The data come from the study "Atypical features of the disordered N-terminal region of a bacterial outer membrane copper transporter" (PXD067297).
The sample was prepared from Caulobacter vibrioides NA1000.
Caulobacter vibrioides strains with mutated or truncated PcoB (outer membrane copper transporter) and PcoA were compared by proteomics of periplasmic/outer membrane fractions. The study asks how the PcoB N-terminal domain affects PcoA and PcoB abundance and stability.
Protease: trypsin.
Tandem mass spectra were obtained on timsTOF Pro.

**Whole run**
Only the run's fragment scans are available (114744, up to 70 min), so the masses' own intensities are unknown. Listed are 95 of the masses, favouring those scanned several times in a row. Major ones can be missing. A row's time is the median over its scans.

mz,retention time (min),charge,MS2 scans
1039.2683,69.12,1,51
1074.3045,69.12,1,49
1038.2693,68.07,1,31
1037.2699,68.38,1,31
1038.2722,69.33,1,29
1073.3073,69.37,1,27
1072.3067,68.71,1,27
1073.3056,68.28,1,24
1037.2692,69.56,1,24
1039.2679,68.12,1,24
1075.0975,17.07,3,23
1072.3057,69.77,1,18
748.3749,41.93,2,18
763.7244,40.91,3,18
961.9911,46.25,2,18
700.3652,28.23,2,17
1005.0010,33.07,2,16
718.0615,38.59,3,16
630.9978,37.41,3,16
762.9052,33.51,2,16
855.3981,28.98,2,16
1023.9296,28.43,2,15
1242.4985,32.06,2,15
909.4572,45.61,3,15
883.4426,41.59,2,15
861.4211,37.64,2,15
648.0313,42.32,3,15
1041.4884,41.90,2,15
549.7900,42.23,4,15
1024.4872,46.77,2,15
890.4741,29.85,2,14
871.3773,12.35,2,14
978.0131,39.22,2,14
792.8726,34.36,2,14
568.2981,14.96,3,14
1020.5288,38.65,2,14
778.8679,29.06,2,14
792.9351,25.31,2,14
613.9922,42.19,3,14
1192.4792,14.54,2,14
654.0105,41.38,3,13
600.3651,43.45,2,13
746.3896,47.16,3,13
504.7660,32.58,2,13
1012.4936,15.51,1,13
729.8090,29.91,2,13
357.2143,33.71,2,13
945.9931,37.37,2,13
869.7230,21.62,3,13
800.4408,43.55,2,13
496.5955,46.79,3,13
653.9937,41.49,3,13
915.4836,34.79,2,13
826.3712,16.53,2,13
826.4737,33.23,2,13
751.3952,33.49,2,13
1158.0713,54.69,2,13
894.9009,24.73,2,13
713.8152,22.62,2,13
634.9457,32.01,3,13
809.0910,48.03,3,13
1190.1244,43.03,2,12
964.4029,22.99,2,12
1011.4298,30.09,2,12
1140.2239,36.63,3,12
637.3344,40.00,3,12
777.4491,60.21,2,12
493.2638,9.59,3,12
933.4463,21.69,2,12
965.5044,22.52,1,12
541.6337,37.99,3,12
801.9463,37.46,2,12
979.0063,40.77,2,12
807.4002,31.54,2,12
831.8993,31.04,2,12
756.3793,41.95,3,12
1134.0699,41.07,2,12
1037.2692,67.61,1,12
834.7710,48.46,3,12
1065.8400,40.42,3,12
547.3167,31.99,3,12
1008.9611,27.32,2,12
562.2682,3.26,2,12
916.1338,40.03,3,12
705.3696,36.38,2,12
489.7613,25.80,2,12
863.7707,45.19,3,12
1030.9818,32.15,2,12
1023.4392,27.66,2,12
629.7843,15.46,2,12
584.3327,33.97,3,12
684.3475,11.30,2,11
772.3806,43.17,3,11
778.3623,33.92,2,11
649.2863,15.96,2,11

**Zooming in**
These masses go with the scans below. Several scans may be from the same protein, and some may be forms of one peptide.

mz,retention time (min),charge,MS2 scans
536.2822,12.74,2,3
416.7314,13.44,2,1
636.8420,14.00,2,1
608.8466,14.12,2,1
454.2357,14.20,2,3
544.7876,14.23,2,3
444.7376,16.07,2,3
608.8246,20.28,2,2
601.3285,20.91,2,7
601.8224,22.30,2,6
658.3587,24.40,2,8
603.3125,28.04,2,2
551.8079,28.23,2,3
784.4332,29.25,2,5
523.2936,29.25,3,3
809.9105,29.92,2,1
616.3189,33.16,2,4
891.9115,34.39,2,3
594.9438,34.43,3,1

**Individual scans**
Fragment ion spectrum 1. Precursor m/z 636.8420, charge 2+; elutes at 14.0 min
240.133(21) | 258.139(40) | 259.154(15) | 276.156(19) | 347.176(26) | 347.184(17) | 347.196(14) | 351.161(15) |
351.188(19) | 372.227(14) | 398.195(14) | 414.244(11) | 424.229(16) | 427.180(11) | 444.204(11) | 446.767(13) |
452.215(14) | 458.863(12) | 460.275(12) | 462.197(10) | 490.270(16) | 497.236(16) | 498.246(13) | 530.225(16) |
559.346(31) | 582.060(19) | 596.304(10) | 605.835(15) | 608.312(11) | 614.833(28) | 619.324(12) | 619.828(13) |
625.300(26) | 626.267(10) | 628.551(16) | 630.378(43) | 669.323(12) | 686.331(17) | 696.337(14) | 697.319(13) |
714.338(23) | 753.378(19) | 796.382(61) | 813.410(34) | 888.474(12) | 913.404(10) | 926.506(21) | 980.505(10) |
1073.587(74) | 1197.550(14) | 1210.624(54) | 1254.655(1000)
Likeliest peptide: QAK[Carbamidomethyl]EEAVLAEK
Reliability: 0.75
Other contenders: something else (prob. 0.25)
Assignments:
240.133(21) unknown | 258.139(40) unknown | 259.154(15) unknown | 276.156(19) y2 | 347.176(26) unknown | 347.184(17) unknown | 347.196(14) y3 | 351.161(15) unknown |
351.188(19) unknown | 372.227(14) unknown | 398.195(14) unknown | 414.244(11) unknown | 424.229(16) unknown | 427.180(11) unknown | 444.204(11) unknown | 446.767(13) unknown |
452.215(14) unknown | 458.863(12) unknown | 460.275(12) y4 | 462.197(10) unknown | 490.270(16) b9-H2O++ | 497.236(16) b4-NH3 | 498.246(13) unknown | 530.225(16) unknown |
559.346(31) y5 | 582.060(19) unknown | 596.304(10) unknown | 605.835(15) unknown | 608.312(11) unknown | 614.833(28) unknown | 619.324(12) unknown | 619.828(13) unknown |
625.300(26) b5-H2O | 626.267(10) b5-NH3 | 628.551(16) unknown | 630.378(43) y6 | 669.323(12) unknown | 686.331(17) unknown | 696.337(14) b6-H2O | 697.319(13) b6-NH3 |
714.338(23) b6 | 753.378(19) unknown | 796.382(61) b7-NH3 | 813.410(34) b7 | 888.474(12) y8 | 913.404(10) unknown | 926.506(21) b8 | 980.505(10) b9-NH3 |
1073.587(74) y9 | 1197.550(14) unknown | 1210.624(54) unknown | 1254.655(1000) unknown

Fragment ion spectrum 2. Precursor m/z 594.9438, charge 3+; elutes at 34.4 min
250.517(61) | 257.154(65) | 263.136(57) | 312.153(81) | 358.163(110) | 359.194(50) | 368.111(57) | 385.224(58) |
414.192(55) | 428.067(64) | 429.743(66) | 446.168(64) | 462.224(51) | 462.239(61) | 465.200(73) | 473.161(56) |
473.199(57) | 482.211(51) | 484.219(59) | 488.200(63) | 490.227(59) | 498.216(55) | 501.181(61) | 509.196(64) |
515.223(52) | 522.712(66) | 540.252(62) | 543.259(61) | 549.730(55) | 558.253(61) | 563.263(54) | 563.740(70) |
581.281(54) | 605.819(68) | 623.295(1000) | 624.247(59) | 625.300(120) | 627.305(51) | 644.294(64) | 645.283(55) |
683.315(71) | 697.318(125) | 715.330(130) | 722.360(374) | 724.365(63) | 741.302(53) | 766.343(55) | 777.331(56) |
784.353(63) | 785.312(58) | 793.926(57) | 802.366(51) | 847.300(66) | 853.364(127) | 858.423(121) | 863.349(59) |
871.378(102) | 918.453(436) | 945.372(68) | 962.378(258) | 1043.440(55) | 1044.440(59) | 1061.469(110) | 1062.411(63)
Likeliest peptide: TLGQDEASC[Carbamidomethyl]VVYGMPR
Reliability: 0.90
Assignments:
250.517(61) unknown | 257.154(65) unknown | 263.136(57) unknown | 312.153(81) y5++ | 358.163(110) unknown | 359.194(50) unknown | 368.111(57) unknown | 385.224(58) unknown |
414.192(55) unknown | 428.067(64) unknown | 429.743(66) unknown | 446.168(64) unknown | 462.224(51) unknown | 462.239(61) unknown | 465.200(73) unknown | 473.161(56) unknown |
473.199(57) unknown | 482.211(51) unknown | 484.219(59) unknown | 488.200(63) unknown | 490.227(59) unknown | 498.216(55) b5-NH3 | 501.181(61) unknown | 509.196(64) unknown |
515.223(52) unknown | 522.712(66) unknown | 540.252(62) unknown | 543.259(61) unknown | 549.730(55) unknown | 558.253(61) unknown | 563.263(54) unknown | 563.740(70) unknown |
581.281(54) unknown | 605.819(68) unknown | 623.295(1000) y5 | 624.247(59) unknown | 625.300(120) unknown | 627.305(51) unknown | 644.294(64) b6 | 645.283(55) unknown |
683.315(71) unknown | 697.318(125) b7-H2O | 715.330(130) b7 | 722.360(374) y6 | 724.365(63) unknown | 741.302(53) unknown | 766.343(55) unknown | 777.331(56) unknown |
784.353(63) b8-H2O | 785.312(58) unknown | 793.926(57) unknown | 802.366(51) b8 | 847.300(66) unknown | 853.364(127) unknown | 858.423(121) unknown | 863.349(59) unknown |
871.378(102) unknown | 918.453(436) unknown | 945.372(68) b9-NH3 | 962.378(258) b9 | 1043.440(55) b10-H2O | 1044.440(59) b10-NH3 | 1061.469(110) b10 | 1062.411(63) unknown

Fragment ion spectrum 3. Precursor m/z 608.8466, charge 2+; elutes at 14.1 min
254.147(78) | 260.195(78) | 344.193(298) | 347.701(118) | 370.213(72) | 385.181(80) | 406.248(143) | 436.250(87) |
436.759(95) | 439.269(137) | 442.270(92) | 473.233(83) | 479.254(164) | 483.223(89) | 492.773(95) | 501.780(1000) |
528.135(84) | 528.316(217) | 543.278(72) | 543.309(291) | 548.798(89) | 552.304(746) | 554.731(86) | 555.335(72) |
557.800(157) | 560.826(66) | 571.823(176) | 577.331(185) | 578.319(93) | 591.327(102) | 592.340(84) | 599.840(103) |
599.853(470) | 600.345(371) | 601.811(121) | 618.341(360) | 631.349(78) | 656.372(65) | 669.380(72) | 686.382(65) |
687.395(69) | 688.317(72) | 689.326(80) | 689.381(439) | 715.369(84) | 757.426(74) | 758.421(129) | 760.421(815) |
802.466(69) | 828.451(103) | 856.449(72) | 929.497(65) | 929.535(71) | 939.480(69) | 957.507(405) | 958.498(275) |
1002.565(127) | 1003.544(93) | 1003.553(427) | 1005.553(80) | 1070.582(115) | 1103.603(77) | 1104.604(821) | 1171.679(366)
Likeliest peptide: LTGK[Carbamidomethyl]AASAAELK
Reliability: 0.75
Other contenders: something else (prob. 0.25)
Assignments:
254.147(78) b3-H2O | 260.195(78) y2 | 344.193(298) int(TGK[Carbamidomethyl]) | 347.701(118) unknown | 370.213(72) b8-H2O++ | 385.181(80) unknown | 406.248(143) unknown | 436.250(87) unknown |
436.759(95) unknown | 439.269(137) b4-H2O | 442.270(92) y4-H2O | 473.233(83) unknown | 479.254(164) b10++ | 483.223(89) unknown | 492.773(95) y10-H2O++ | 501.780(1000) y10++ |
528.135(84) unknown | 528.316(217) b5 | 543.278(72) unknown | 543.309(291) y11-H2O++ | 548.798(89) unknown | 552.304(746) y11++ | 554.731(86) unknown | 555.335(72) unknown |
557.800(157) unknown | 560.826(66) unknown | 571.823(176) unknown | 577.331(185) unknown | 578.319(93) unknown | 591.327(102) unknown | 592.340(84) unknown | 599.840(103) precursor-H2O++ |
599.853(470) unknown | 600.345(371) precursor-NH3++ | 601.811(121) unknown | 618.341(360) y6 | 631.349(78) unknown | 656.372(65) unknown | 669.380(72) unknown | 686.382(65) b7 |
687.395(69) unknown | 688.317(72) unknown | 689.326(80) unknown | 689.381(439) y7 | 715.369(84) unknown | 757.426(74) b8 | 758.421(129) unknown | 760.421(815) y8 |
802.466(69) unknown | 828.451(103) b9 | 856.449(72) unknown | 929.497(65) unknown | 929.535(71) unknown | 939.480(69) b10-H2O | 957.507(405) b10 | 958.498(275) unknown |
1002.565(127) y10 | 1003.544(93) unknown | 1003.553(427) unknown | 1005.553(80) unknown | 1070.582(115) b11 | 1103.603(77) y11 | 1104.604(821) unknown | 1171.679(366) unknown

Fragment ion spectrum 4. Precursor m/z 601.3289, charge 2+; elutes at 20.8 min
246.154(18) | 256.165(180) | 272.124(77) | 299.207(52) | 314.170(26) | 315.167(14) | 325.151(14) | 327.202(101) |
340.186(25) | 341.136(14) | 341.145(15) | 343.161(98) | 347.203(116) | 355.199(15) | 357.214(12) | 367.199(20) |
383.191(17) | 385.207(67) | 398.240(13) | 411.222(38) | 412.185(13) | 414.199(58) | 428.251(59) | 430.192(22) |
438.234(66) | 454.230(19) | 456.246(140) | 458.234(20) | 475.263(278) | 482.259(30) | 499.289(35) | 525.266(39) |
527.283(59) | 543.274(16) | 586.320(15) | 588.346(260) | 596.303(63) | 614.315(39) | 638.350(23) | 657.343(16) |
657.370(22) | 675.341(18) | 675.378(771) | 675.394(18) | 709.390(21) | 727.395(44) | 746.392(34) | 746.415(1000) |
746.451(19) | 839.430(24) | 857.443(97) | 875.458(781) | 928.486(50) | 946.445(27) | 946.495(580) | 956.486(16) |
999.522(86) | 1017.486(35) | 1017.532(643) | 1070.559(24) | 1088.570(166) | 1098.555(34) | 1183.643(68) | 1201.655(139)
Likeliest peptide: LAAAEASIQTAR
Reliability: 0.99
Assignments:
246.154(18) y2 | 256.165(180) b3 | 272.124(77) int(AAE) | 299.207(52) a4 | 314.170(26) unknown | 315.167(14) unknown | 325.151(14) unknown | 327.202(101) b4 |
340.186(25) unknown | 341.136(14) unknown | 341.145(15) unknown | 343.161(98) int(AAAE) | 347.203(116) y3 | 355.199(15) unknown | 357.214(12) unknown | 367.199(20) unknown |
383.191(17) unknown | 385.207(67) unknown | 398.240(13) unknown | 411.222(38) unknown | 412.185(13) unknown | 414.199(58) unknown | 428.251(59) a5 | 430.192(22) unknown |
438.234(66) y8++ | 454.230(19) unknown | 456.246(140) b5 | 458.234(20) y4-NH3 | 475.263(278) y4 | 482.259(30) unknown | 499.289(35) a6 | 525.266(39) unknown |
527.283(59) b6 | 543.274(16) unknown | 586.320(15) a7 | 588.346(260) y5 | 596.303(63) b7-H2O | 614.315(39) b7 | 638.350(23) unknown | 657.343(16) unknown |
657.370(22) y6-H2O | 675.341(18) unknown | 675.378(771) y6 | 675.394(18) unknown | 709.390(21) b8-H2O | 727.395(44) b8 | 746.392(34) unknown | 746.415(1000) y7 |
746.451(19) unknown | 839.430(24) unknown | 857.443(97) y8-H2O | 875.458(781) y8 | 928.486(50) y9-H2O | 946.445(27) unknown | 946.495(580) y9 | 956.486(16) unknown |
999.522(86) y10-H2O | 1017.486(35) unknown | 1017.532(643) y10 | 1070.559(24) y11-H2O | 1088.570(166) y11 | 1098.555(34) unknown | 1183.643(68) unknown | 1201.655(139) precursor

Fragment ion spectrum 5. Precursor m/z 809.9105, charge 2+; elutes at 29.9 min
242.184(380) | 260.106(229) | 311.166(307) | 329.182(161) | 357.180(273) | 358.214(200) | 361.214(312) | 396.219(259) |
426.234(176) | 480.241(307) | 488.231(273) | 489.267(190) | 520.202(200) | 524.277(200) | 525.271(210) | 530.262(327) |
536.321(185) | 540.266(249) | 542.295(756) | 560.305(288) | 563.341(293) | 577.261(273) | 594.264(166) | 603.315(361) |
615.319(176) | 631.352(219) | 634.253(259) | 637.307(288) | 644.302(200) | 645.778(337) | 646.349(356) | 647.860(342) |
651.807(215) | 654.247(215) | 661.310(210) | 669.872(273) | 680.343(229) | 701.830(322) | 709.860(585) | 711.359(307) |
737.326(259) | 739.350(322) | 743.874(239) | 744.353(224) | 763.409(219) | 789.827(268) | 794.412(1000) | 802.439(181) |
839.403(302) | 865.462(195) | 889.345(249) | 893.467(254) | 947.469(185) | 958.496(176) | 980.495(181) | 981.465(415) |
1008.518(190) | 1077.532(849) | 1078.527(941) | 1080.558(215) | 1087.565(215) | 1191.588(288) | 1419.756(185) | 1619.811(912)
Likeliest peptide: TVVGANPDAYAQAVSR
Reliability: 0.99
Assignments:
242.184(380) unknown | 260.106(229) unknown | 311.166(307) unknown | 329.182(161) unknown | 357.180(273) unknown | 358.214(200) unknown | 361.214(312) y3 | 396.219(259) unknown |
426.234(176) unknown | 480.241(307) unknown | 488.231(273) unknown | 489.267(190) unknown | 520.202(200) unknown | 524.277(200) b6-H2O | 525.271(210) b6-NH3 | 530.262(327) y10-H2O++ |
536.321(185) unknown | 540.266(249) unknown | 542.295(756) b6 | 560.305(288) y5 | 563.341(293) unknown | 577.261(273) unknown | 594.264(166) unknown | 603.315(361) unknown |
615.319(176) unknown | 631.352(219) y6 | 634.253(259) unknown | 637.307(288) unknown | 644.302(200) unknown | 645.778(337) unknown | 646.349(356) unknown | 647.860(342) unknown |
651.807(215) y13-NH3++ | 654.247(215) unknown | 661.310(210) unknown | 669.872(273) unknown | 680.343(229) unknown | 701.830(322) unknown | 709.860(585) y14++ | 711.359(307) unknown |
737.326(259) unknown | 739.350(322) unknown | 743.874(239) unknown | 744.353(224) unknown | 763.409(219) unknown | 789.827(268) unknown | 794.412(1000) y7 | 802.439(181) unknown |
839.403(302) unknown | 865.462(195) y8 | 889.345(249) unknown | 893.467(254) unknown | 947.469(185) unknown | 958.496(176) unknown | 980.495(181) y9 | 981.465(415) unknown |
1008.518(190) unknown | 1077.532(849) y10 | 1078.527(941) y10 isotope | 1080.558(215) unknown | 1087.565(215) unknown | 1191.588(288) y11 | 1419.756(185) unknown | 1619.811(912) unknown

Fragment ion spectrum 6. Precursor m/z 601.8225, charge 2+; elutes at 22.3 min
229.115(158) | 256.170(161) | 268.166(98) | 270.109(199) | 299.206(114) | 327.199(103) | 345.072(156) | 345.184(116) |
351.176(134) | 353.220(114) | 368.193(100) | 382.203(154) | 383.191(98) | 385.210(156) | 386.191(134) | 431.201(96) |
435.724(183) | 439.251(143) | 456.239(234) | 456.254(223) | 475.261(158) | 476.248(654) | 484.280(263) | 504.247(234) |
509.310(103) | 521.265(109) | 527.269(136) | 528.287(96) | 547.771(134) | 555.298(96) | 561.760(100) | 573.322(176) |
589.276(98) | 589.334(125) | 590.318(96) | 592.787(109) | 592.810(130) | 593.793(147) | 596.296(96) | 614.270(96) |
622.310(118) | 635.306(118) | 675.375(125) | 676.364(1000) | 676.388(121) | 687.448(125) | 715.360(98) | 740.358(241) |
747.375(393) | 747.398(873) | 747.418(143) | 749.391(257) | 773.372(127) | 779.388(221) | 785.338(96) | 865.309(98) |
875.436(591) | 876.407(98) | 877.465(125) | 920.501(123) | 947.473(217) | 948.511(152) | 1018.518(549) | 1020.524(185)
Compared with scan 4, the neutral mass is about 0.99 Da heavier. Recurring here: that scan's b3, b4 and b5. Moved by the same mass: scan 4's y4 to 476.248, y5 to 589.334, y6 to 676.364, y7 to 747.398, y9 to 947.473.
Likeliest peptide: LAAAEASIQ[Deamidated]TAR
Reliability: 0.95
Assignments:
229.115(158) unknown | 256.170(161) b3 | 268.166(98) unknown | 270.109(199) unknown | 299.206(114) a4 | 327.199(103) b4 | 345.072(156) unknown | 345.184(116) unknown |
351.176(134) unknown | 353.220(114) unknown | 368.193(100) unknown | 382.203(154) unknown | 383.191(98) unknown | 385.210(156) unknown | 386.191(134) unknown | 431.201(96) unknown |
435.724(183) unknown | 439.251(143) unknown | 456.239(234) b5 | 456.254(223) unknown | 475.261(158) unknown | 476.248(654) y4 | 484.280(263) unknown | 504.247(234) unknown |
509.310(103) unknown | 521.265(109) unknown | 527.269(136) unknown | 528.287(96) unknown | 547.771(134) unknown | 555.298(96) unknown | 561.760(100) unknown | 573.322(176) unknown |
589.276(98) unknown | 589.334(125) y5 | 590.318(96) unknown | 592.787(109) unknown | 592.810(130) precursor-H2O++ | 593.793(147) unknown | 596.296(96) b7-H2O | 614.270(96) unknown |
622.310(118) unknown | 635.306(118) unknown | 675.375(125) unknown | 676.364(1000) y6 | 676.388(121) unknown | 687.448(125) unknown | 715.360(98) unknown | 740.358(241) unknown |
747.375(393) unknown | 747.398(873) y7 | 747.418(143) unknown | 749.391(257) unknown | 773.372(127) unknown | 779.388(221) unknown | 785.338(96) unknown | 865.309(98) unknown |
875.436(591) unknown | 876.407(98) unknown | 877.465(125) unknown | 920.501(123) unknown | 947.473(217) y9 | 948.511(152) unknown | 1018.518(549) y10 | 1020.524(185) unknown

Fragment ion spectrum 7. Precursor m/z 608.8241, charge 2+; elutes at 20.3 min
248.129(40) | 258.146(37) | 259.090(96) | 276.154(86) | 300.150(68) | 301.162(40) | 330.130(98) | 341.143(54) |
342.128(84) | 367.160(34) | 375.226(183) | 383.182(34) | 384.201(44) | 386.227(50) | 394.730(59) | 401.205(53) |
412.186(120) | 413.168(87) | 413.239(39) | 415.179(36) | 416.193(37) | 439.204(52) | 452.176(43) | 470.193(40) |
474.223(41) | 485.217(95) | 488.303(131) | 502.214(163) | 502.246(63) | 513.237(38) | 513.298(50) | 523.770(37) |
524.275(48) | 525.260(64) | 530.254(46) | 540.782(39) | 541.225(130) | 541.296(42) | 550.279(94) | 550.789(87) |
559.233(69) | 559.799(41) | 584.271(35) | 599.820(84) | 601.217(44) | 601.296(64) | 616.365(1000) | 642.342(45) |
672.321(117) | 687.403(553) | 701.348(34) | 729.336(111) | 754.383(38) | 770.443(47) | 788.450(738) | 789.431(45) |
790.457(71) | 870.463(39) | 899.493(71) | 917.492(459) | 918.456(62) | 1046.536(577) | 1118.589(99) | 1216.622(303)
Likeliest peptide: VAEETAGAIVEK
Reliability: 0.99
Assignments:
248.129(40) unknown | 258.146(37) y2-H2O | 259.090(96) int(EE) | 276.154(86) y2 | 300.150(68) b3 | 301.162(40) unknown | 330.130(98) int(AEE) | 341.143(54) unknown |
342.128(84) unknown | 367.160(34) unknown | 375.226(183) y3 | 383.182(34) unknown | 384.201(44) unknown | 386.227(50) unknown | 394.730(59) y8++ | 401.205(53) unknown |
412.186(120) unknown | 413.168(87) unknown | 413.239(39) int(AIVE) | 415.179(36) unknown | 416.193(37) unknown | 439.204(52) unknown | 452.176(43) unknown | 470.193(40) unknown |
474.223(41) unknown | 485.217(95) unknown | 488.303(131) y4 | 502.214(163) unknown | 502.246(63) unknown | 513.237(38) unknown | 513.298(50) unknown | 523.770(37) y10++ |
524.275(48) y10++ isotope | 525.260(64) unknown | 530.254(46) unknown | 540.782(39) unknown | 541.225(130) unknown | 541.296(42) unknown | 550.279(94) y11-H2O++ | 550.789(87) unknown |
559.233(69) unknown | 559.799(41) unknown | 584.271(35) unknown | 599.820(84) precursor-H2O++ | 601.217(44) unknown | 601.296(64) unknown | 616.365(1000) y6 | 642.342(45) unknown |
672.321(117) unknown | 687.403(553) y7 | 701.348(34) a8 | 729.336(111) b8 | 754.383(38) unknown | 770.443(47) y8-H2O | 788.450(738) y8 | 789.431(45) unknown |
790.457(71) unknown | 870.463(39) unknown | 899.493(71) y9-H2O | 917.492(459) y9 | 918.456(62) unknown | 1046.536(577) y10 | 1118.589(99) unknown | 1216.622(303) unknown

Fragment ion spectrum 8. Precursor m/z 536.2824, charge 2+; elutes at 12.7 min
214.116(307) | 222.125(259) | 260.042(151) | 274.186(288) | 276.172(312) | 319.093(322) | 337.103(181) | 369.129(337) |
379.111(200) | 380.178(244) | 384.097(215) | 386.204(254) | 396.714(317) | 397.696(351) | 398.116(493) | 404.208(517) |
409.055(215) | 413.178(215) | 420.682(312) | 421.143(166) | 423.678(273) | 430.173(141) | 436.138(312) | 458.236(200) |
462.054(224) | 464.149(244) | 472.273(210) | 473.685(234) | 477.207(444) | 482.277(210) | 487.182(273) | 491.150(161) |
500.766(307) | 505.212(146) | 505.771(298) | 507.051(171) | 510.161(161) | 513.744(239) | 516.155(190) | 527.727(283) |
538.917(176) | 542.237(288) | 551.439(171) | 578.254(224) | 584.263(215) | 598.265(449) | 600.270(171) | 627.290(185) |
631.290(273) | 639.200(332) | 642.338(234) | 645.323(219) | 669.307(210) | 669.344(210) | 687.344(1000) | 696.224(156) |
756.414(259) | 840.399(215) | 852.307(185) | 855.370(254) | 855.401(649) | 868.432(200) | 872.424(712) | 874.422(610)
Likeliest peptide: AKGQPWEAGK
Reliability: 0.99
Assignments:
214.116(307) unknown | 222.125(259) unknown | 260.042(151) unknown | 274.186(288) unknown | 276.172(312) unknown | 319.093(322) unknown | 337.103(181) unknown | 369.129(337) unknown |
379.111(200) unknown | 380.178(244) unknown | 384.097(215) unknown | 386.204(254) y4-H2O | 396.714(317) unknown | 397.696(351) unknown | 398.116(493) unknown | 404.208(517) y4 |
409.055(215) unknown | 413.178(215) unknown | 420.682(312) unknown | 421.143(166) unknown | 423.678(273) unknown | 430.173(141) unknown | 436.138(312) unknown | 458.236(200) unknown |
462.054(224) unknown | 464.149(244) unknown | 472.273(210) unknown | 473.685(234) unknown | 477.207(444) unknown | 482.277(210) b5 | 487.182(273) unknown | 491.150(161) unknown |
500.766(307) y9++ | 505.212(146) unknown | 505.771(298) unknown | 507.051(171) unknown | 510.161(161) unknown | 513.744(239) unknown | 516.155(190) unknown | 527.727(283) unknown |
538.917(176) unknown | 542.237(288) unknown | 551.439(171) unknown | 578.254(224) unknown | 584.263(215) unknown | 598.265(449) unknown | 600.270(171) unknown | 627.290(185) unknown |
631.290(273) unknown | 639.200(332) unknown | 642.338(234) unknown | 645.323(219) unknown | 669.307(210) unknown | 669.344(210) y6-H2O | 687.344(1000) y6 | 696.224(156) unknown |
756.414(259) unknown | 840.399(215) unknown | 852.307(185) unknown | 855.370(254) unknown | 855.401(649) y8-NH3 | 868.432(200) b8 | 872.424(712) y8 | 874.422(610) unknown

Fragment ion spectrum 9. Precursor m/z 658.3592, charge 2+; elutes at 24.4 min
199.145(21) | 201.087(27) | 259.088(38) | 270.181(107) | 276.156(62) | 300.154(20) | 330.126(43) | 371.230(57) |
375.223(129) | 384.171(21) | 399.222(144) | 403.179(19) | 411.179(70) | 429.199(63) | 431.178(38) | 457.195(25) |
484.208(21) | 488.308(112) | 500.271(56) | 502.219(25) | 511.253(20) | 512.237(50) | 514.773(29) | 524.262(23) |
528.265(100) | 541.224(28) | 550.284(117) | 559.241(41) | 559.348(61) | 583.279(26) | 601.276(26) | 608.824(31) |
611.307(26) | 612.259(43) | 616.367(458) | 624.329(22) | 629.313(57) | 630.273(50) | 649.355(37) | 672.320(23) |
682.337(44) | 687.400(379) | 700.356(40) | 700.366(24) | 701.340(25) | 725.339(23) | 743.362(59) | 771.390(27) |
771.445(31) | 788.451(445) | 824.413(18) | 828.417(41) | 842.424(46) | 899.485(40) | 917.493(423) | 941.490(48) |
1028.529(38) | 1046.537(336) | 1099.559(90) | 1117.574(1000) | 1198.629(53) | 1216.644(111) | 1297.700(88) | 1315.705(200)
Against scan 7, the neutral mass is about 99.07 Da heavier. The peaks in common include that scan's y2, y3, y4, y6, y7, y8, y9 and y10. Moved by the same mass: scan 7's b3 to 399.222 (b4 here), b8 to 828.417 (b9 here).
Likeliest peptide: VVAEETAGAIVEK
Reliability: 0.99
Assignments:
199.145(21) b2 | 201.087(27) int(AE) | 259.088(38) unknown | 270.181(107) b3 | 276.156(62) y2 | 300.154(20) int(VAE) | 330.126(43) unknown | 371.230(57) a4 |
375.223(129) y3 | 384.171(21) unknown | 399.222(144) b4 | 403.179(19) unknown | 411.179(70) unknown | 429.199(63) int(VAEE) | 431.178(38) int(AEET) | 457.195(25) unknown |
484.208(21) unknown | 488.308(112) y4 | 500.271(56) a5 | 502.219(25) unknown | 511.253(20) unknown | 512.237(50) unknown | 514.773(29) y10-H2O++ | 524.262(23) unknown |
528.265(100) b5 | 541.224(28) unknown | 550.284(117) y11-H2O++ | 559.241(41) unknown | 559.348(61) y5 | 583.279(26) unknown | 601.276(26) unknown | 608.824(31) y12++ |
611.307(26) b6-H2O | 612.259(43) unknown | 616.367(458) y6 | 624.329(22) unknown | 629.313(57) b6 | 630.273(50) unknown | 649.355(37) precursor-H2O++ | 672.320(23) unknown |
682.337(44) b7-H2O | 687.400(379) y7 | 700.356(40) b7 | 700.366(24) unknown | 701.340(25) unknown | 725.339(23) unknown | 743.362(59) unknown | 771.390(27) unknown |
771.445(31) unknown | 788.451(445) y8 | 824.413(18) unknown | 828.417(41) b9 | 842.424(46) unknown | 899.485(40) y9-H2O | 917.493(423) y9 | 941.490(48) b10 |
1028.529(38) y10-H2O | 1046.537(336) y10 | 1099.559(90) y11-H2O | 1117.574(1000) y11 | 1198.629(53) y12-H2O | 1216.644(111) y12 | 1297.700(88) unknown | 1315.705(200) precursor

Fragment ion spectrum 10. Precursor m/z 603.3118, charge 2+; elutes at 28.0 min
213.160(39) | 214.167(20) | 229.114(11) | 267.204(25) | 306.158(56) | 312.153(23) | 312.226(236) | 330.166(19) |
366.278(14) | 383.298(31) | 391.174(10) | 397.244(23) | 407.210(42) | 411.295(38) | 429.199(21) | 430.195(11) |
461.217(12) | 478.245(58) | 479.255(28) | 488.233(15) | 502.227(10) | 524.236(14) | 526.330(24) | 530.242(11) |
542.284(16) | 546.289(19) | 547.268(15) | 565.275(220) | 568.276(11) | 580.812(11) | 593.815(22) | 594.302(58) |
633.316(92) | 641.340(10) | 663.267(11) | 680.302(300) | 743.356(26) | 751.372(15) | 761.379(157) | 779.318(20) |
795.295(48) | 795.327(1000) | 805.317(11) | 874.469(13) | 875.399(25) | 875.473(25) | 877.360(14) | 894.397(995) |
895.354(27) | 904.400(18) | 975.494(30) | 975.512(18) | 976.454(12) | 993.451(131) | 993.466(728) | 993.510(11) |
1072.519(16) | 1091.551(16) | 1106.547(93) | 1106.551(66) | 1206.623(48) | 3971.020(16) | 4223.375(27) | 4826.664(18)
Likeliest peptide: VLVVDDSATMR
Reliability: 0.99
Assignments:
213.160(39) b2 | 214.167(20) unknown | 229.114(11) unknown | 267.204(25) unknown | 306.158(56) y2 | 312.153(23) unknown | 312.226(236) b3 | 330.166(19) unknown |
366.278(14) unknown | 383.298(31) a4 | 391.174(10) unknown | 397.244(23) unknown | 407.210(42) y3 | 411.295(38) b4 | 429.199(21) int(VVDD) | 430.195(11) unknown |
461.217(12) y4-NH3 | 478.245(58) y4 | 479.255(28) unknown | 488.233(15) y9-H2O++ | 502.227(10) unknown | 524.236(14) unknown | 526.330(24) b5 | 530.242(11) unknown |
542.284(16) unknown | 546.289(19) unknown | 547.268(15) y5-H2O | 565.275(220) y5 | 568.276(11) unknown | 580.812(11) unknown | 593.815(22) unknown | 594.302(58) precursor-H2O++ |
633.316(92) unknown | 641.340(10) b6 | 663.267(11) y6-NH3 | 680.302(300) y6 | 743.356(26) unknown | 751.372(15) unknown | 761.379(157) unknown | 779.318(20) unknown |
795.295(48) unknown | 795.327(1000) y7 | 805.317(11) unknown | 874.469(13) unknown | 875.399(25) unknown | 875.473(25) unknown | 877.360(14) y8-NH3 | 894.397(995) y8 |
895.354(27) unknown | 904.400(18) unknown | 975.494(30) unknown | 975.512(18) unknown | 976.454(12) y9-NH3 | 993.451(131) unknown | 993.466(728) y9 | 993.510(11) unknown |
1072.519(16) unknown | 1091.551(16) unknown | 1106.547(93) unknown | 1106.551(66) y10 | 1206.623(48) unknown | 3971.020(16) unknown | 4223.375(27) unknown | 4826.664(18) unknown
Further peaks fit a co-eluting peptide: LDTLQSEIER, charge 2, m/z 602.31; its peaks: b3 330.166, y4 546.289, y5 633.316, y6 761.379, y8 975.512

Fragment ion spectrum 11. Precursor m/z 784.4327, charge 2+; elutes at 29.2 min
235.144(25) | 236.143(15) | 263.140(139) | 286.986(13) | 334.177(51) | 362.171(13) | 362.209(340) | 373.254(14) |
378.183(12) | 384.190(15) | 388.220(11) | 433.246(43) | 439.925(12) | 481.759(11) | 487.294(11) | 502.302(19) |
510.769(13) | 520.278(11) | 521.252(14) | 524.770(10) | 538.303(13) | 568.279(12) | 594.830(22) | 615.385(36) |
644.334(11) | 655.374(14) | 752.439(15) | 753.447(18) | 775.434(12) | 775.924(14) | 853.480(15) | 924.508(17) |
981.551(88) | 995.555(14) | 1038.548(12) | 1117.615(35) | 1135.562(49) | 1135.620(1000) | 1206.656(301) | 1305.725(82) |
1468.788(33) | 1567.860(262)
Likeliest peptide: VYVAPGGATHLEVVR
Reliability: 0.99
Assignments:
235.144(25) a2 | 236.143(15) unknown | 263.140(139) b2 | 286.986(13) unknown | 334.177(51) int(YVA) | 362.171(13) unknown | 362.209(340) b3 | 373.254(14) y3 |
378.183(12) unknown | 384.190(15) int(PGGAT) | 388.220(11) unknown | 433.246(43) b4 | 439.925(12) unknown | 481.759(11) unknown | 487.294(11) unknown | 502.302(19) y4 |
510.769(13) unknown | 520.278(11) unknown | 521.252(14) unknown | 524.770(10) unknown | 538.303(13) unknown | 568.279(12) unknown | 594.830(22) y12-H2O++ | 615.385(36) y5 |
644.334(11) b7 | 655.374(14) unknown | 752.439(15) y6 | 753.447(18) unknown | 775.434(12) precursor-H2O++ | 775.924(14) precursor-NH3++ | 853.480(15) y7 | 924.508(17) y8 |
981.551(88) y9 | 995.555(14) unknown | 1038.548(12) unknown | 1117.615(35) y11-H2O | 1135.562(49) unknown | 1135.620(1000) y11 | 1206.656(301) y12 | 1305.725(82) y13 |
1468.788(33) y14 | 1567.860(262) precursor

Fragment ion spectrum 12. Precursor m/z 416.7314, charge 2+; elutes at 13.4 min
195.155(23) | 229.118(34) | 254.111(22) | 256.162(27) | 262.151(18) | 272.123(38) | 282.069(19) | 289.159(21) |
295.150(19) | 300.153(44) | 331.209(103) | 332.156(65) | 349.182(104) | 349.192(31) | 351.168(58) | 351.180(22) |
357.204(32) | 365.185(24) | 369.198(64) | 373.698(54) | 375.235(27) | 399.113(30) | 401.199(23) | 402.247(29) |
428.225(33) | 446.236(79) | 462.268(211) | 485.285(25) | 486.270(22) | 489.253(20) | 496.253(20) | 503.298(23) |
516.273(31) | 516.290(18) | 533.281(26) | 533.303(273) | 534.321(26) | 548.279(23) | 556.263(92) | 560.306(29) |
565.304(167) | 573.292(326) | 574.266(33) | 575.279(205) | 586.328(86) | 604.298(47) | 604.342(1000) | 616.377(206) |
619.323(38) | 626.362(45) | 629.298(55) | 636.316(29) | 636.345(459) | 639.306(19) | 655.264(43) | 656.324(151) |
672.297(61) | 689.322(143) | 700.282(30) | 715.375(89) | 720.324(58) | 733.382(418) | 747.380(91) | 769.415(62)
Likeliest peptide: VEAALSSR
Reliability: 0.99
Assignments:
195.155(23) unknown | 229.118(34) b2 | 254.111(22) int(EAA-H2O) | 256.162(27) unknown | 262.151(18) y2 | 272.123(38) int(EAA) | 282.069(19) unknown | 289.159(21) unknown |
295.150(19) unknown | 300.153(44) b3 | 331.209(103) unknown | 332.156(65) y3-NH3 | 349.182(104) y3 | 349.192(31) unknown | 351.168(58) unknown | 351.180(22) unknown |
357.204(32) unknown | 365.185(24) unknown | 369.198(64) unknown | 373.698(54) unknown | 375.235(27) unknown | 399.113(30) unknown | 401.199(23) unknown | 402.247(29) unknown |
428.225(33) unknown | 446.236(79) unknown | 462.268(211) y4 | 485.285(25) unknown | 486.270(22) unknown | 489.253(20) unknown | 496.253(20) unknown | 503.298(23) unknown |
516.273(31) y5-NH3 | 516.290(18) unknown | 533.281(26) unknown | 533.303(273) y5 | 534.321(26) unknown | 548.279(23) unknown | 556.263(92) unknown | 560.306(29) unknown |
565.304(167) unknown | 573.292(326) unknown | 574.266(33) unknown | 575.279(205) unknown | 586.328(86) y6-H2O | 604.298(47) unknown | 604.342(1000) y6 | 616.377(206) unknown |
619.323(38) unknown | 626.362(45) unknown | 629.298(55) unknown | 636.316(29) unknown | 636.345(459) unknown | 639.306(19) unknown | 655.264(43) unknown | 656.324(151) unknown |
672.297(61) unknown | 689.322(143) unknown | 700.282(30) unknown | 715.375(89) y7-H2O | 720.324(58) unknown | 733.382(418) y7 | 747.380(91) unknown | 769.415(62) unknown

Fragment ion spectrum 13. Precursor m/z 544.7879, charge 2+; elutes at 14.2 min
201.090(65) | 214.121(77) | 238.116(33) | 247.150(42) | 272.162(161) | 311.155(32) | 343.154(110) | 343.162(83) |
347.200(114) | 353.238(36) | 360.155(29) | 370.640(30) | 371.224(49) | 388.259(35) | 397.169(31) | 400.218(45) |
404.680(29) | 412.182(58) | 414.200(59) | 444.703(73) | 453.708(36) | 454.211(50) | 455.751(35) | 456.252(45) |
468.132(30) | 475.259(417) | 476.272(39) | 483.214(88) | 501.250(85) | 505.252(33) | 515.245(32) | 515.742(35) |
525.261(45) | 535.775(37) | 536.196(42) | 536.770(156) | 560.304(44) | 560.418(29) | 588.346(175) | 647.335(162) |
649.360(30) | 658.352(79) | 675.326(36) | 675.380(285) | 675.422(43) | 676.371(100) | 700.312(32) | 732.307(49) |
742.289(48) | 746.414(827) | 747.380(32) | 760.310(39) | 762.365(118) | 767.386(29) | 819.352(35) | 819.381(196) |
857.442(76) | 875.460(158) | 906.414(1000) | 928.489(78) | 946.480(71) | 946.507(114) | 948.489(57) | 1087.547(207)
Relative to scan 4, the neutral mass is about 113.08 Da lighter. Recurring here: scan 4's y3, y4, y5, y6, y7, y8 and y9. Shifted by that mass: scan 4's b4 to 214.121 (b3 here), b5 to 343.162 (b4 here), b6 to 414.200 (b5 here).
Likeliest peptide: AAAEASIQTAR
Reliability: 0.99
Assignments:
201.090(65) unknown | 214.121(77) b3 | 238.116(33) unknown | 247.150(42) unknown | 272.162(161) int(ASI) | 311.155(32) unknown | 343.154(110) unknown | 343.162(83) b4 |
347.200(114) y3 | 353.238(36) unknown | 360.155(29) unknown | 370.640(30) unknown | 371.224(49) unknown | 388.259(35) unknown | 397.169(31) unknown | 400.218(45) int(ASIQ) |
404.680(29) unknown | 412.182(58) unknown | 414.200(59) b5 | 444.703(73) unknown | 453.708(36) unknown | 454.211(50) unknown | 455.751(35) unknown | 456.252(45) unknown |
468.132(30) unknown | 475.259(417) y4 | 476.272(39) unknown | 483.214(88) b6-H2O | 501.250(85) unknown | 505.252(33) unknown | 515.245(32) unknown | 515.742(35) unknown |
525.261(45) unknown | 535.775(37) precursor-H2O++ | 536.196(42) unknown | 536.770(156) unknown | 560.304(44) unknown | 560.418(29) unknown | 588.346(175) y5 | 647.335(162) unknown |
649.360(30) unknown | 658.352(79) y6-NH3 | 675.326(36) unknown | 675.380(285) y6 | 675.422(43) unknown | 676.371(100) unknown | 700.312(32) unknown | 732.307(49) unknown |
742.289(48) unknown | 746.414(827) y7 | 747.380(32) unknown | 760.310(39) unknown | 762.365(118) unknown | 767.386(29) unknown | 819.352(35) unknown | 819.381(196) unknown |
857.442(76) y8-H2O | 875.460(158) y8 | 906.414(1000) unknown | 928.489(78) y9-H2O | 946.480(71) unknown | 946.507(114) y9 | 948.489(57) unknown | 1087.547(207) unknown

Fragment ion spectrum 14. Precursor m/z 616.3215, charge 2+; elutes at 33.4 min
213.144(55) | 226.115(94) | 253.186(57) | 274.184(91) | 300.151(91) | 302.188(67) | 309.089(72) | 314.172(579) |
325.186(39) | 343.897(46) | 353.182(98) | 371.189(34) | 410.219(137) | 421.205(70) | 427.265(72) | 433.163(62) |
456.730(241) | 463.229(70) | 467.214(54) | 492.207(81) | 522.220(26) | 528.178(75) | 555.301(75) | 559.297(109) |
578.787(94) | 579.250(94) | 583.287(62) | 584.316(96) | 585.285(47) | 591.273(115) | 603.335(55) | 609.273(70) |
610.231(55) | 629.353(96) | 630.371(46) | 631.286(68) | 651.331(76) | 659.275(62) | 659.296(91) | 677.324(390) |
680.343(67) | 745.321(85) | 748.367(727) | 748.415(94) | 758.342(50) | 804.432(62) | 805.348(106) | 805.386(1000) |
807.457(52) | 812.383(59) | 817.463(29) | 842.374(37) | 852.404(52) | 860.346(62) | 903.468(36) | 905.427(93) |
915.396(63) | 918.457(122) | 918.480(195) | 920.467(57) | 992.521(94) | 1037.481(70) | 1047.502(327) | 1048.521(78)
Likeliest peptide: ALELGAVDC[Carbamidomethyl]VGK
Reliability: 0.99
Assignments:
213.144(55) unknown | 226.115(94) unknown | 253.186(57) unknown | 274.184(91) unknown | 300.151(91) unknown | 302.188(67) unknown | 309.089(72) unknown | 314.172(579) b3 |
325.186(39) unknown | 343.897(46) unknown | 353.182(98) unknown | 371.189(34) unknown | 410.219(137) unknown | 421.205(70) unknown | 427.265(72) unknown | 433.163(62) unknown |
456.730(241) unknown | 463.229(70) y4 | 467.214(54) unknown | 492.207(81) unknown | 522.220(26) unknown | 528.178(75) unknown | 555.301(75) unknown | 559.297(109) unknown |
578.787(94) unknown | 579.250(94) unknown | 583.287(62) unknown | 584.316(96) unknown | 585.285(47) unknown | 591.273(115) unknown | 603.335(55) unknown | 609.273(70) unknown |
610.231(55) unknown | 629.353(96) unknown | 630.371(46) unknown | 631.286(68) unknown | 651.331(76) unknown | 659.275(62) unknown | 659.296(91) unknown | 677.324(390) y6 |
680.343(67) unknown | 745.321(85) unknown | 748.367(727) y7 | 748.415(94) unknown | 758.342(50) unknown | 804.432(62) unknown | 805.348(106) unknown | 805.386(1000) y8 |
807.457(52) unknown | 812.383(59) unknown | 817.463(29) unknown | 842.374(37) unknown | 852.404(52) unknown | 860.346(62) unknown | 903.468(36) unknown | 905.427(93) unknown |
915.396(63) unknown | 918.457(122) unknown | 918.480(195) y9 | 920.467(57) unknown | 992.521(94) unknown | 1037.481(70) unknown | 1047.502(327) y10 | 1048.521(78) unknown

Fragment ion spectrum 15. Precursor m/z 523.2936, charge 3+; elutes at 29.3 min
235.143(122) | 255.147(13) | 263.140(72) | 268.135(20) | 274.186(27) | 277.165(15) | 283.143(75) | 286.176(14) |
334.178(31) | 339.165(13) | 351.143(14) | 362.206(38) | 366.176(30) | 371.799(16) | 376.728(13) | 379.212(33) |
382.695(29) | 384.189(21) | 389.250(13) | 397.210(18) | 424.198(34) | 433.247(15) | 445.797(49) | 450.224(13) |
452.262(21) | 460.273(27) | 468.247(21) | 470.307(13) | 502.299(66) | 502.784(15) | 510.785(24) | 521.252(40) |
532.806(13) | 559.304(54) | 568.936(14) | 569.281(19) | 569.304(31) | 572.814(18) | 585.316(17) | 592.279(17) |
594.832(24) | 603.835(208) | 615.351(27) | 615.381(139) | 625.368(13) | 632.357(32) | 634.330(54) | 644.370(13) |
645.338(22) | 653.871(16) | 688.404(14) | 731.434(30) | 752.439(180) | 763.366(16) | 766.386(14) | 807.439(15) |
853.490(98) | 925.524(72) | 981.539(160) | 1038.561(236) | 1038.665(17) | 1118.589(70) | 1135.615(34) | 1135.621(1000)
The same neutral mass as scan 11, at another charge and at about the same time. Shared peaks include that scan's b3, b4, y4, y5, y6, y7, y9 and y11.
Likeliest peptide: VYVAPGGATHLEVVR
Reliability: 0.99
Assignments:
235.143(122) a2 | 255.147(13) unknown | 263.140(72) b2 | 268.135(20) unknown | 274.186(27) y2 | 277.165(15) unknown | 283.143(75) int(APGG) | 286.176(14) unknown |
334.178(31) int(YVA) | 339.165(13) unknown | 351.143(14) unknown | 362.206(38) b3 | 366.176(30) unknown | 371.799(16) unknown | 376.728(13) y6++ | 379.212(33) unknown |
382.695(29) unknown | 384.189(21) int(PGGAT) | 389.250(13) unknown | 397.210(18) unknown | 424.198(34) unknown | 433.247(15) b4 | 445.797(49) unknown | 450.224(13) unknown |
452.262(21) unknown | 460.273(27) unknown | 468.247(21) b10-H2O++ | 470.307(13) unknown | 502.299(66) y4 | 502.784(15) unknown | 510.785(24) y10-H2O++ | 521.252(40) unknown |
532.806(13) unknown | 559.304(54) y11-H2O++ | 568.936(14) unknown | 569.281(19) unknown | 569.304(31) b6-H2O | 572.814(18) unknown | 585.316(17) unknown | 592.279(17) unknown |
594.832(24) y12-H2O++ | 603.835(208) y12++ | 615.351(27) unknown | 615.381(139) y5 | 625.368(13) unknown | 632.357(32) unknown | 634.330(54) unknown | 644.370(13) y13-H2O++ |
645.338(22) unknown | 653.871(16) unknown | 688.404(14) unknown | 731.434(30) unknown | 752.439(180) y6 | 763.366(16) unknown | 766.386(14) unknown | 807.439(15) unknown |
853.490(98) y7 | 925.524(72) unknown | 981.539(160) y9 | 1038.561(236) y10 | 1038.665(17) unknown | 1118.589(70) y11-NH3 | 1135.615(34) unknown | 1135.621(1000) y11

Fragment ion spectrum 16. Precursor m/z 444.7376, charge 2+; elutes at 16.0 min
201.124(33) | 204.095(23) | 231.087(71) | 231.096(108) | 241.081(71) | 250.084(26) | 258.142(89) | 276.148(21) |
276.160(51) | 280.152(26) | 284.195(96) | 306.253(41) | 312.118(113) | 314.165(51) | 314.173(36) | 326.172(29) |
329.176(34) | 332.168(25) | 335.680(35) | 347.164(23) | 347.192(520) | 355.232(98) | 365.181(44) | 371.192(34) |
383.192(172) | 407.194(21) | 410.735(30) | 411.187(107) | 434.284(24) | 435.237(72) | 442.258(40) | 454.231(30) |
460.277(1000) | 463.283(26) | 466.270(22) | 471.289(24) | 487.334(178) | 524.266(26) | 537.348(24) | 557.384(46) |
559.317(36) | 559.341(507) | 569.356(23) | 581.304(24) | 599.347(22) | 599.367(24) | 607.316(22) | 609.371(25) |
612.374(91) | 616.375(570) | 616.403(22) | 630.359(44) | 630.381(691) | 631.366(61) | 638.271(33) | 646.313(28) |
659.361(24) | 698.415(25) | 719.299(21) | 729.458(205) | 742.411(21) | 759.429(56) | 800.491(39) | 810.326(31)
Likeliest peptide: EEAVLAEK
Reliability: 0.99
Assignments:
201.124(33) unknown | 204.095(23) unknown | 231.087(71) unknown | 231.096(108) a2 | 241.081(71) b2-H2O | 250.084(26) unknown | 258.142(89) y2-H2O | 276.148(21) unknown |
276.160(51) y2 | 280.152(26) unknown | 284.195(96) int(AVL) | 306.253(41) unknown | 312.118(113) b3-H2O | 314.165(51) unknown | 314.173(36) int(LAE) | 326.172(29) unknown |
329.176(34) y3-H2O | 332.168(25) unknown | 335.680(35) unknown | 347.164(23) unknown | 347.192(520) y3 | 355.232(98) int(AVLA) | 365.181(44) unknown | 371.192(34) unknown |
383.192(172) unknown | 407.194(21) unknown | 410.735(30) unknown | 411.187(107) b4-H2O | 434.284(24) unknown | 435.237(72) unknown | 442.258(40) y4-H2O | 454.231(30) unknown |
460.277(1000) y4 | 463.283(26) unknown | 466.270(22) unknown | 471.289(24) unknown | 487.334(178) unknown | 524.266(26) b5-H2O | 537.348(24) unknown | 557.384(46) unknown |
559.317(36) unknown | 559.341(507) y5 | 569.356(23) unknown | 581.304(24) unknown | 599.347(22) unknown | 599.367(24) unknown | 607.316(22) unknown | 609.371(25) unknown |
612.374(91) y6-H2O | 616.375(570) unknown | 616.403(22) unknown | 630.359(44) unknown | 630.381(691) y6 | 631.366(61) unknown | 638.271(33) unknown | 646.313(28) unknown |
659.361(24) unknown | 698.415(25) unknown | 719.299(21) unknown | 729.458(205) unknown | 742.411(21) y7-NH3 | 759.429(56) y7 | 800.491(39) unknown | 810.326(31) unknown

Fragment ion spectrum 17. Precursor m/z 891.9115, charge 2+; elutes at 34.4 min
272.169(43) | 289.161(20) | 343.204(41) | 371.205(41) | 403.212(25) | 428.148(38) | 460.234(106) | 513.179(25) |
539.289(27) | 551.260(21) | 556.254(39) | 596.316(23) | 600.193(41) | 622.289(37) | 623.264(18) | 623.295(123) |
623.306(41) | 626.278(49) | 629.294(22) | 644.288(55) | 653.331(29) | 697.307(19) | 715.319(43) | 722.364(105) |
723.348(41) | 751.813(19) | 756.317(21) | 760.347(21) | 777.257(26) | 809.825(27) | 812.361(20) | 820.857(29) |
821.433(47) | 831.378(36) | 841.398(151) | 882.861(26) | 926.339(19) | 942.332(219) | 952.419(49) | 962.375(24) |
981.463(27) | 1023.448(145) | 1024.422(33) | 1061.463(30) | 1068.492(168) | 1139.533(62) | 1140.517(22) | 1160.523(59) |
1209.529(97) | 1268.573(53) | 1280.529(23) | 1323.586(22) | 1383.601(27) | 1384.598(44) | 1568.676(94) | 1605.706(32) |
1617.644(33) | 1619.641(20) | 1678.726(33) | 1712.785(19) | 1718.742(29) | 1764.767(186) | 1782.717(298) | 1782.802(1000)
The same neutral mass as scan 2, at another charge and at about the same time. Recurring here: that scan's b6, b7, b10, y5 and y6.
Likeliest peptide: TLGQDEASC[Carbamidomethyl]VVYGMPR
Reliability: 0.99
Assignments:
272.169(43) y2 | 289.161(20) unknown | 343.204(41) unknown | 371.205(41) unknown | 403.212(25) y3 | 428.148(38) unknown | 460.234(106) y4 | 513.179(25) unknown |
539.289(27) unknown | 551.260(21) unknown | 556.254(39) unknown | 596.316(23) unknown | 600.193(41) unknown | 622.289(37) unknown | 623.264(18) unknown | 623.295(123) y5 |
623.306(41) unknown | 626.278(49) b6-H2O | 629.294(22) unknown | 644.288(55) b6 | 653.331(29) unknown | 697.307(19) b7-H2O | 715.319(43) b7 | 722.364(105) y6 |
723.348(41) unknown | 751.813(19) unknown | 756.317(21) unknown | 760.347(21) unknown | 777.257(26) unknown | 809.825(27) unknown | 812.361(20) unknown | 820.857(29) unknown |
821.433(47) y7 | 831.378(36) unknown | 841.398(151) unknown | 882.861(26) unknown | 926.339(19) unknown | 942.332(219) unknown | 952.419(49) unknown | 962.375(24) unknown |
981.463(27) y8 | 1023.448(145) unknown | 1024.422(33) unknown | 1061.463(30) b10 | 1068.492(168) y9 | 1139.533(62) y10 | 1140.517(22) unknown | 1160.523(59) b11 |
1209.529(97) unknown | 1268.573(53) y11 | 1280.529(23) unknown | 1323.586(22) b12 | 1383.601(27) y12 | 1384.598(44) y12 isotope | 1568.676(94) y14 | 1605.706(32) unknown |
1617.644(33) unknown | 1619.641(20) unknown | 1678.726(33) unknown | 1712.785(19) unknown | 1718.742(29) unknown | 1764.767(186) unknown | 1782.717(298) unknown | 1782.802(1000) precursor
Further peaks fit a co-eluting peptide: KGGGAPAGGGMPGGMGDM[Oxidation]DF, charge 2, m/z 891.86; its peaks: b5 371.205, y3 428.148, b7 539.289, b8 596.316, y5 600.193, b9 653.331, b11 841.398, y9 942.332, b19 1617.644

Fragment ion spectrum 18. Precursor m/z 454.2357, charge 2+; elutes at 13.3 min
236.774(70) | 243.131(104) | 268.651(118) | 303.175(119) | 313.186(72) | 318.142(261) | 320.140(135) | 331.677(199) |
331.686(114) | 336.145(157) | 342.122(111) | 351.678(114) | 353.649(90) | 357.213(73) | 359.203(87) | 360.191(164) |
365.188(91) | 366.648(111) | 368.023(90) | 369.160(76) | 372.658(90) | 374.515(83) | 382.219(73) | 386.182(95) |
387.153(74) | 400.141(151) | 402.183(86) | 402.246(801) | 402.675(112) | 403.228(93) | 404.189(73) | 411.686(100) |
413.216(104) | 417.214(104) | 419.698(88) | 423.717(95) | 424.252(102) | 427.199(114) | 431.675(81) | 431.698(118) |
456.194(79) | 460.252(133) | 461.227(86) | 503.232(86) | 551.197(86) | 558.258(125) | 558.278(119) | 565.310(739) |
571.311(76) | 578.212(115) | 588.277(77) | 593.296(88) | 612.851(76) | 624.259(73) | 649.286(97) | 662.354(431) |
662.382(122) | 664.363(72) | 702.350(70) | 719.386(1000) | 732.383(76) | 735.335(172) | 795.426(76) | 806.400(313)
Likeliest peptide: TSGPYVAGR
Reliability: 0.99
Assignments:
236.774(70) unknown | 243.131(104) unknown | 268.651(118) unknown | 303.175(119) y3 | 313.186(72) unknown | 318.142(261) int(GPY) | 320.140(135) unknown | 331.677(199) unknown |
331.686(114) y6++ | 336.145(157) unknown | 342.122(111) unknown | 351.678(114) y7-NH3++ | 353.649(90) unknown | 357.213(73) unknown | 359.203(87) unknown | 360.191(164) y7++ |
365.188(91) unknown | 366.648(111) unknown | 368.023(90) unknown | 369.160(76) unknown | 372.658(90) unknown | 374.515(83) unknown | 382.219(73) unknown | 386.182(95) unknown |
387.153(74) unknown | 400.141(151) unknown | 402.183(86) unknown | 402.246(801) y4 | 402.675(112) unknown | 403.228(93) unknown | 404.189(73) unknown | 411.686(100) unknown |
413.216(104) unknown | 417.214(104) int(GPYV) | 419.698(88) unknown | 423.717(95) unknown | 424.252(102) unknown | 427.199(114) unknown | 431.675(81) unknown | 431.698(118) unknown |
456.194(79) unknown | 460.252(133) unknown | 461.227(86) unknown | 503.232(86) unknown | 551.197(86) unknown | 558.258(125) unknown | 558.278(119) unknown | 565.310(739) y5 |
571.311(76) unknown | 578.212(115) unknown | 588.277(77) unknown | 593.296(88) unknown | 612.851(76) unknown | 624.259(73) unknown | 649.286(97) unknown | 662.354(431) y6 |
662.382(122) unknown | 664.363(72) unknown | 702.350(70) y7-NH3 | 719.386(1000) y7 | 732.383(76) unknown | 735.335(172) unknown | 795.426(76) unknown | 806.400(313) y8

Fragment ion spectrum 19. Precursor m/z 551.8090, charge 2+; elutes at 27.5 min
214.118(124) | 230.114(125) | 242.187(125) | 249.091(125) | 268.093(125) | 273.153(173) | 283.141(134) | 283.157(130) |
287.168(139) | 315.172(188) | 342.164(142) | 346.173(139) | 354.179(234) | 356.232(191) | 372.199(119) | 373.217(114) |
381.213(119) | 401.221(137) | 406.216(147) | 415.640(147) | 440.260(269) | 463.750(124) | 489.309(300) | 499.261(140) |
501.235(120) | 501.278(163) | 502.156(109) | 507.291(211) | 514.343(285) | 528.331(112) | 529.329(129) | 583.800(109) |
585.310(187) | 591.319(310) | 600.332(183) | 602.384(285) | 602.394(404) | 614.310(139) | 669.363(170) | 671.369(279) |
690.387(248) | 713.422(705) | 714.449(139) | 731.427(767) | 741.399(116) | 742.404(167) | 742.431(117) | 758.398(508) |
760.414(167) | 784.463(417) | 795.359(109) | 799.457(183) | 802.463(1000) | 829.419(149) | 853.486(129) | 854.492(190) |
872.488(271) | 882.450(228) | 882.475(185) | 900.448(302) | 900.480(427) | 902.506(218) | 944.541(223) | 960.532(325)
Likeliest peptide: AASAAELKSALA
Reliability: 0.99
Assignments:
214.118(124) unknown | 230.114(125) b3 | 242.187(125) int(LK) | 249.091(125) unknown | 268.093(125) unknown | 273.153(173) unknown | 283.141(134) b4-H2O | 283.157(130) unknown |
287.168(139) int(KSA) | 315.172(188) unknown | 342.164(142) unknown | 346.173(139) unknown | 354.179(234) b5-H2O | 356.232(191) unknown | 372.199(119) unknown | 373.217(114) unknown |
381.213(119) unknown | 401.221(137) unknown | 406.216(147) b9-H2O++ | 415.640(147) unknown | 440.260(269) unknown | 463.750(124) unknown | 489.309(300) y5 | 499.261(140) unknown |
501.235(120) b6 | 501.278(163) unknown | 502.156(109) unknown | 507.291(211) b11++ | 514.343(285) unknown | 528.331(112) unknown | 529.329(129) unknown | 583.800(109) unknown |
585.310(187) unknown | 591.319(310) unknown | 600.332(183) unknown | 602.384(285) y6 | 602.394(404) unknown | 614.310(139) b7 | 669.363(170) unknown | 671.369(279) unknown |
690.387(248) unknown | 713.422(705) y7-H2O | 714.449(139) unknown | 731.427(767) y7 | 741.399(116) unknown | 742.404(167) b8 | 742.431(117) unknown | 758.398(508) unknown |
760.414(167) unknown | 784.463(417) y8-H2O | 795.359(109) unknown | 799.457(183) unknown | 802.463(1000) y8 | 829.419(149) unknown | 853.486(129) unknown | 854.492(190) unknown |
872.488(271) unknown | 882.450(228) unknown | 882.475(185) b10-H2O | 900.448(302) unknown | 900.480(427) b10 | 902.506(218) unknown | 944.541(223) unknown | 960.532(325) y10

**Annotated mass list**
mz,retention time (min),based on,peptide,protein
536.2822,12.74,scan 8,AKGQPWEAGK,Fumarylpyruvate hydrolase (A0A0H3CE09)
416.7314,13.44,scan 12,VEAALSSR,Phosphoserine phosphatase (A0A0H3C974)
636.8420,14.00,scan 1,QAK[Carbamidomethyl]EEAVLAEK (uncertain),"atpF, if the peptide is right"
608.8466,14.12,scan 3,LTGK[Carbamidomethyl]AASAAELK (uncertain),"atpF, if the peptide is right"
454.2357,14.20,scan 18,TSGPYVAGR,Alpha/beta hydrolase family protein (A0A0H3CCM8)
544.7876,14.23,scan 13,AAAEASIQTAR,atpF
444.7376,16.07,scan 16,EEAVLAEK,atpF
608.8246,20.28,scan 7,VAEETAGAIVEK,atpF
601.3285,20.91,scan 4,LAAAEASIQTAR,atpF
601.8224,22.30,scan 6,LAAAEASIQ[Deamidated]TAR,atpF
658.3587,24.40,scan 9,VVAEETAGAIVEK,atpF
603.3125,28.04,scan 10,VLVVDDSATMR,cheB1
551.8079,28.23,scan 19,AASAAELKSALA,atpF
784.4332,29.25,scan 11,VYVAPGGATHLEVVR,cheB1
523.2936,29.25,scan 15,VYVAPGGATHLEVVR,cheB1
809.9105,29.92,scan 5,TVVGANPDAYAQAVSR,Phosphoserine phosphatase (A0A0H3C974)
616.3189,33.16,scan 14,ALELGAVDC[Carbamidomethyl]VGK,cheB1
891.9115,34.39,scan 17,TLGQDEASC[Carbamidomethyl]VVYGMPR,cheB1
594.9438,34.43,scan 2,TLGQDEASC[Carbamidomethyl]VVYGMPR,cheB1

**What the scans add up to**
- Scans 2, 10, 11, 14, 15 and 17: 4 peptides of Protein-glutamate methylesterase/protein-glutamine glutaminase 1 (cheB1, O87717). These scans cover residues 6-16, 96-107, 224-238 and 300-315 of its 344 residues.
- Scans 4, 6, 7, 9, 13, 16 and 19: 6 peptides of ATP synthase subunit b (atpF, A0A0H3C3F7). These scans cover residues 121-140, 149-161 and 166-177 of its 177 residues. Scans 1 and 3 may belong here too.
- Scans 5 and 12: 2 peptides of Phosphoserine phosphatase (CCNA_02182, A0A0H3C974). These scans cover residues 12-35 of its 292 residues.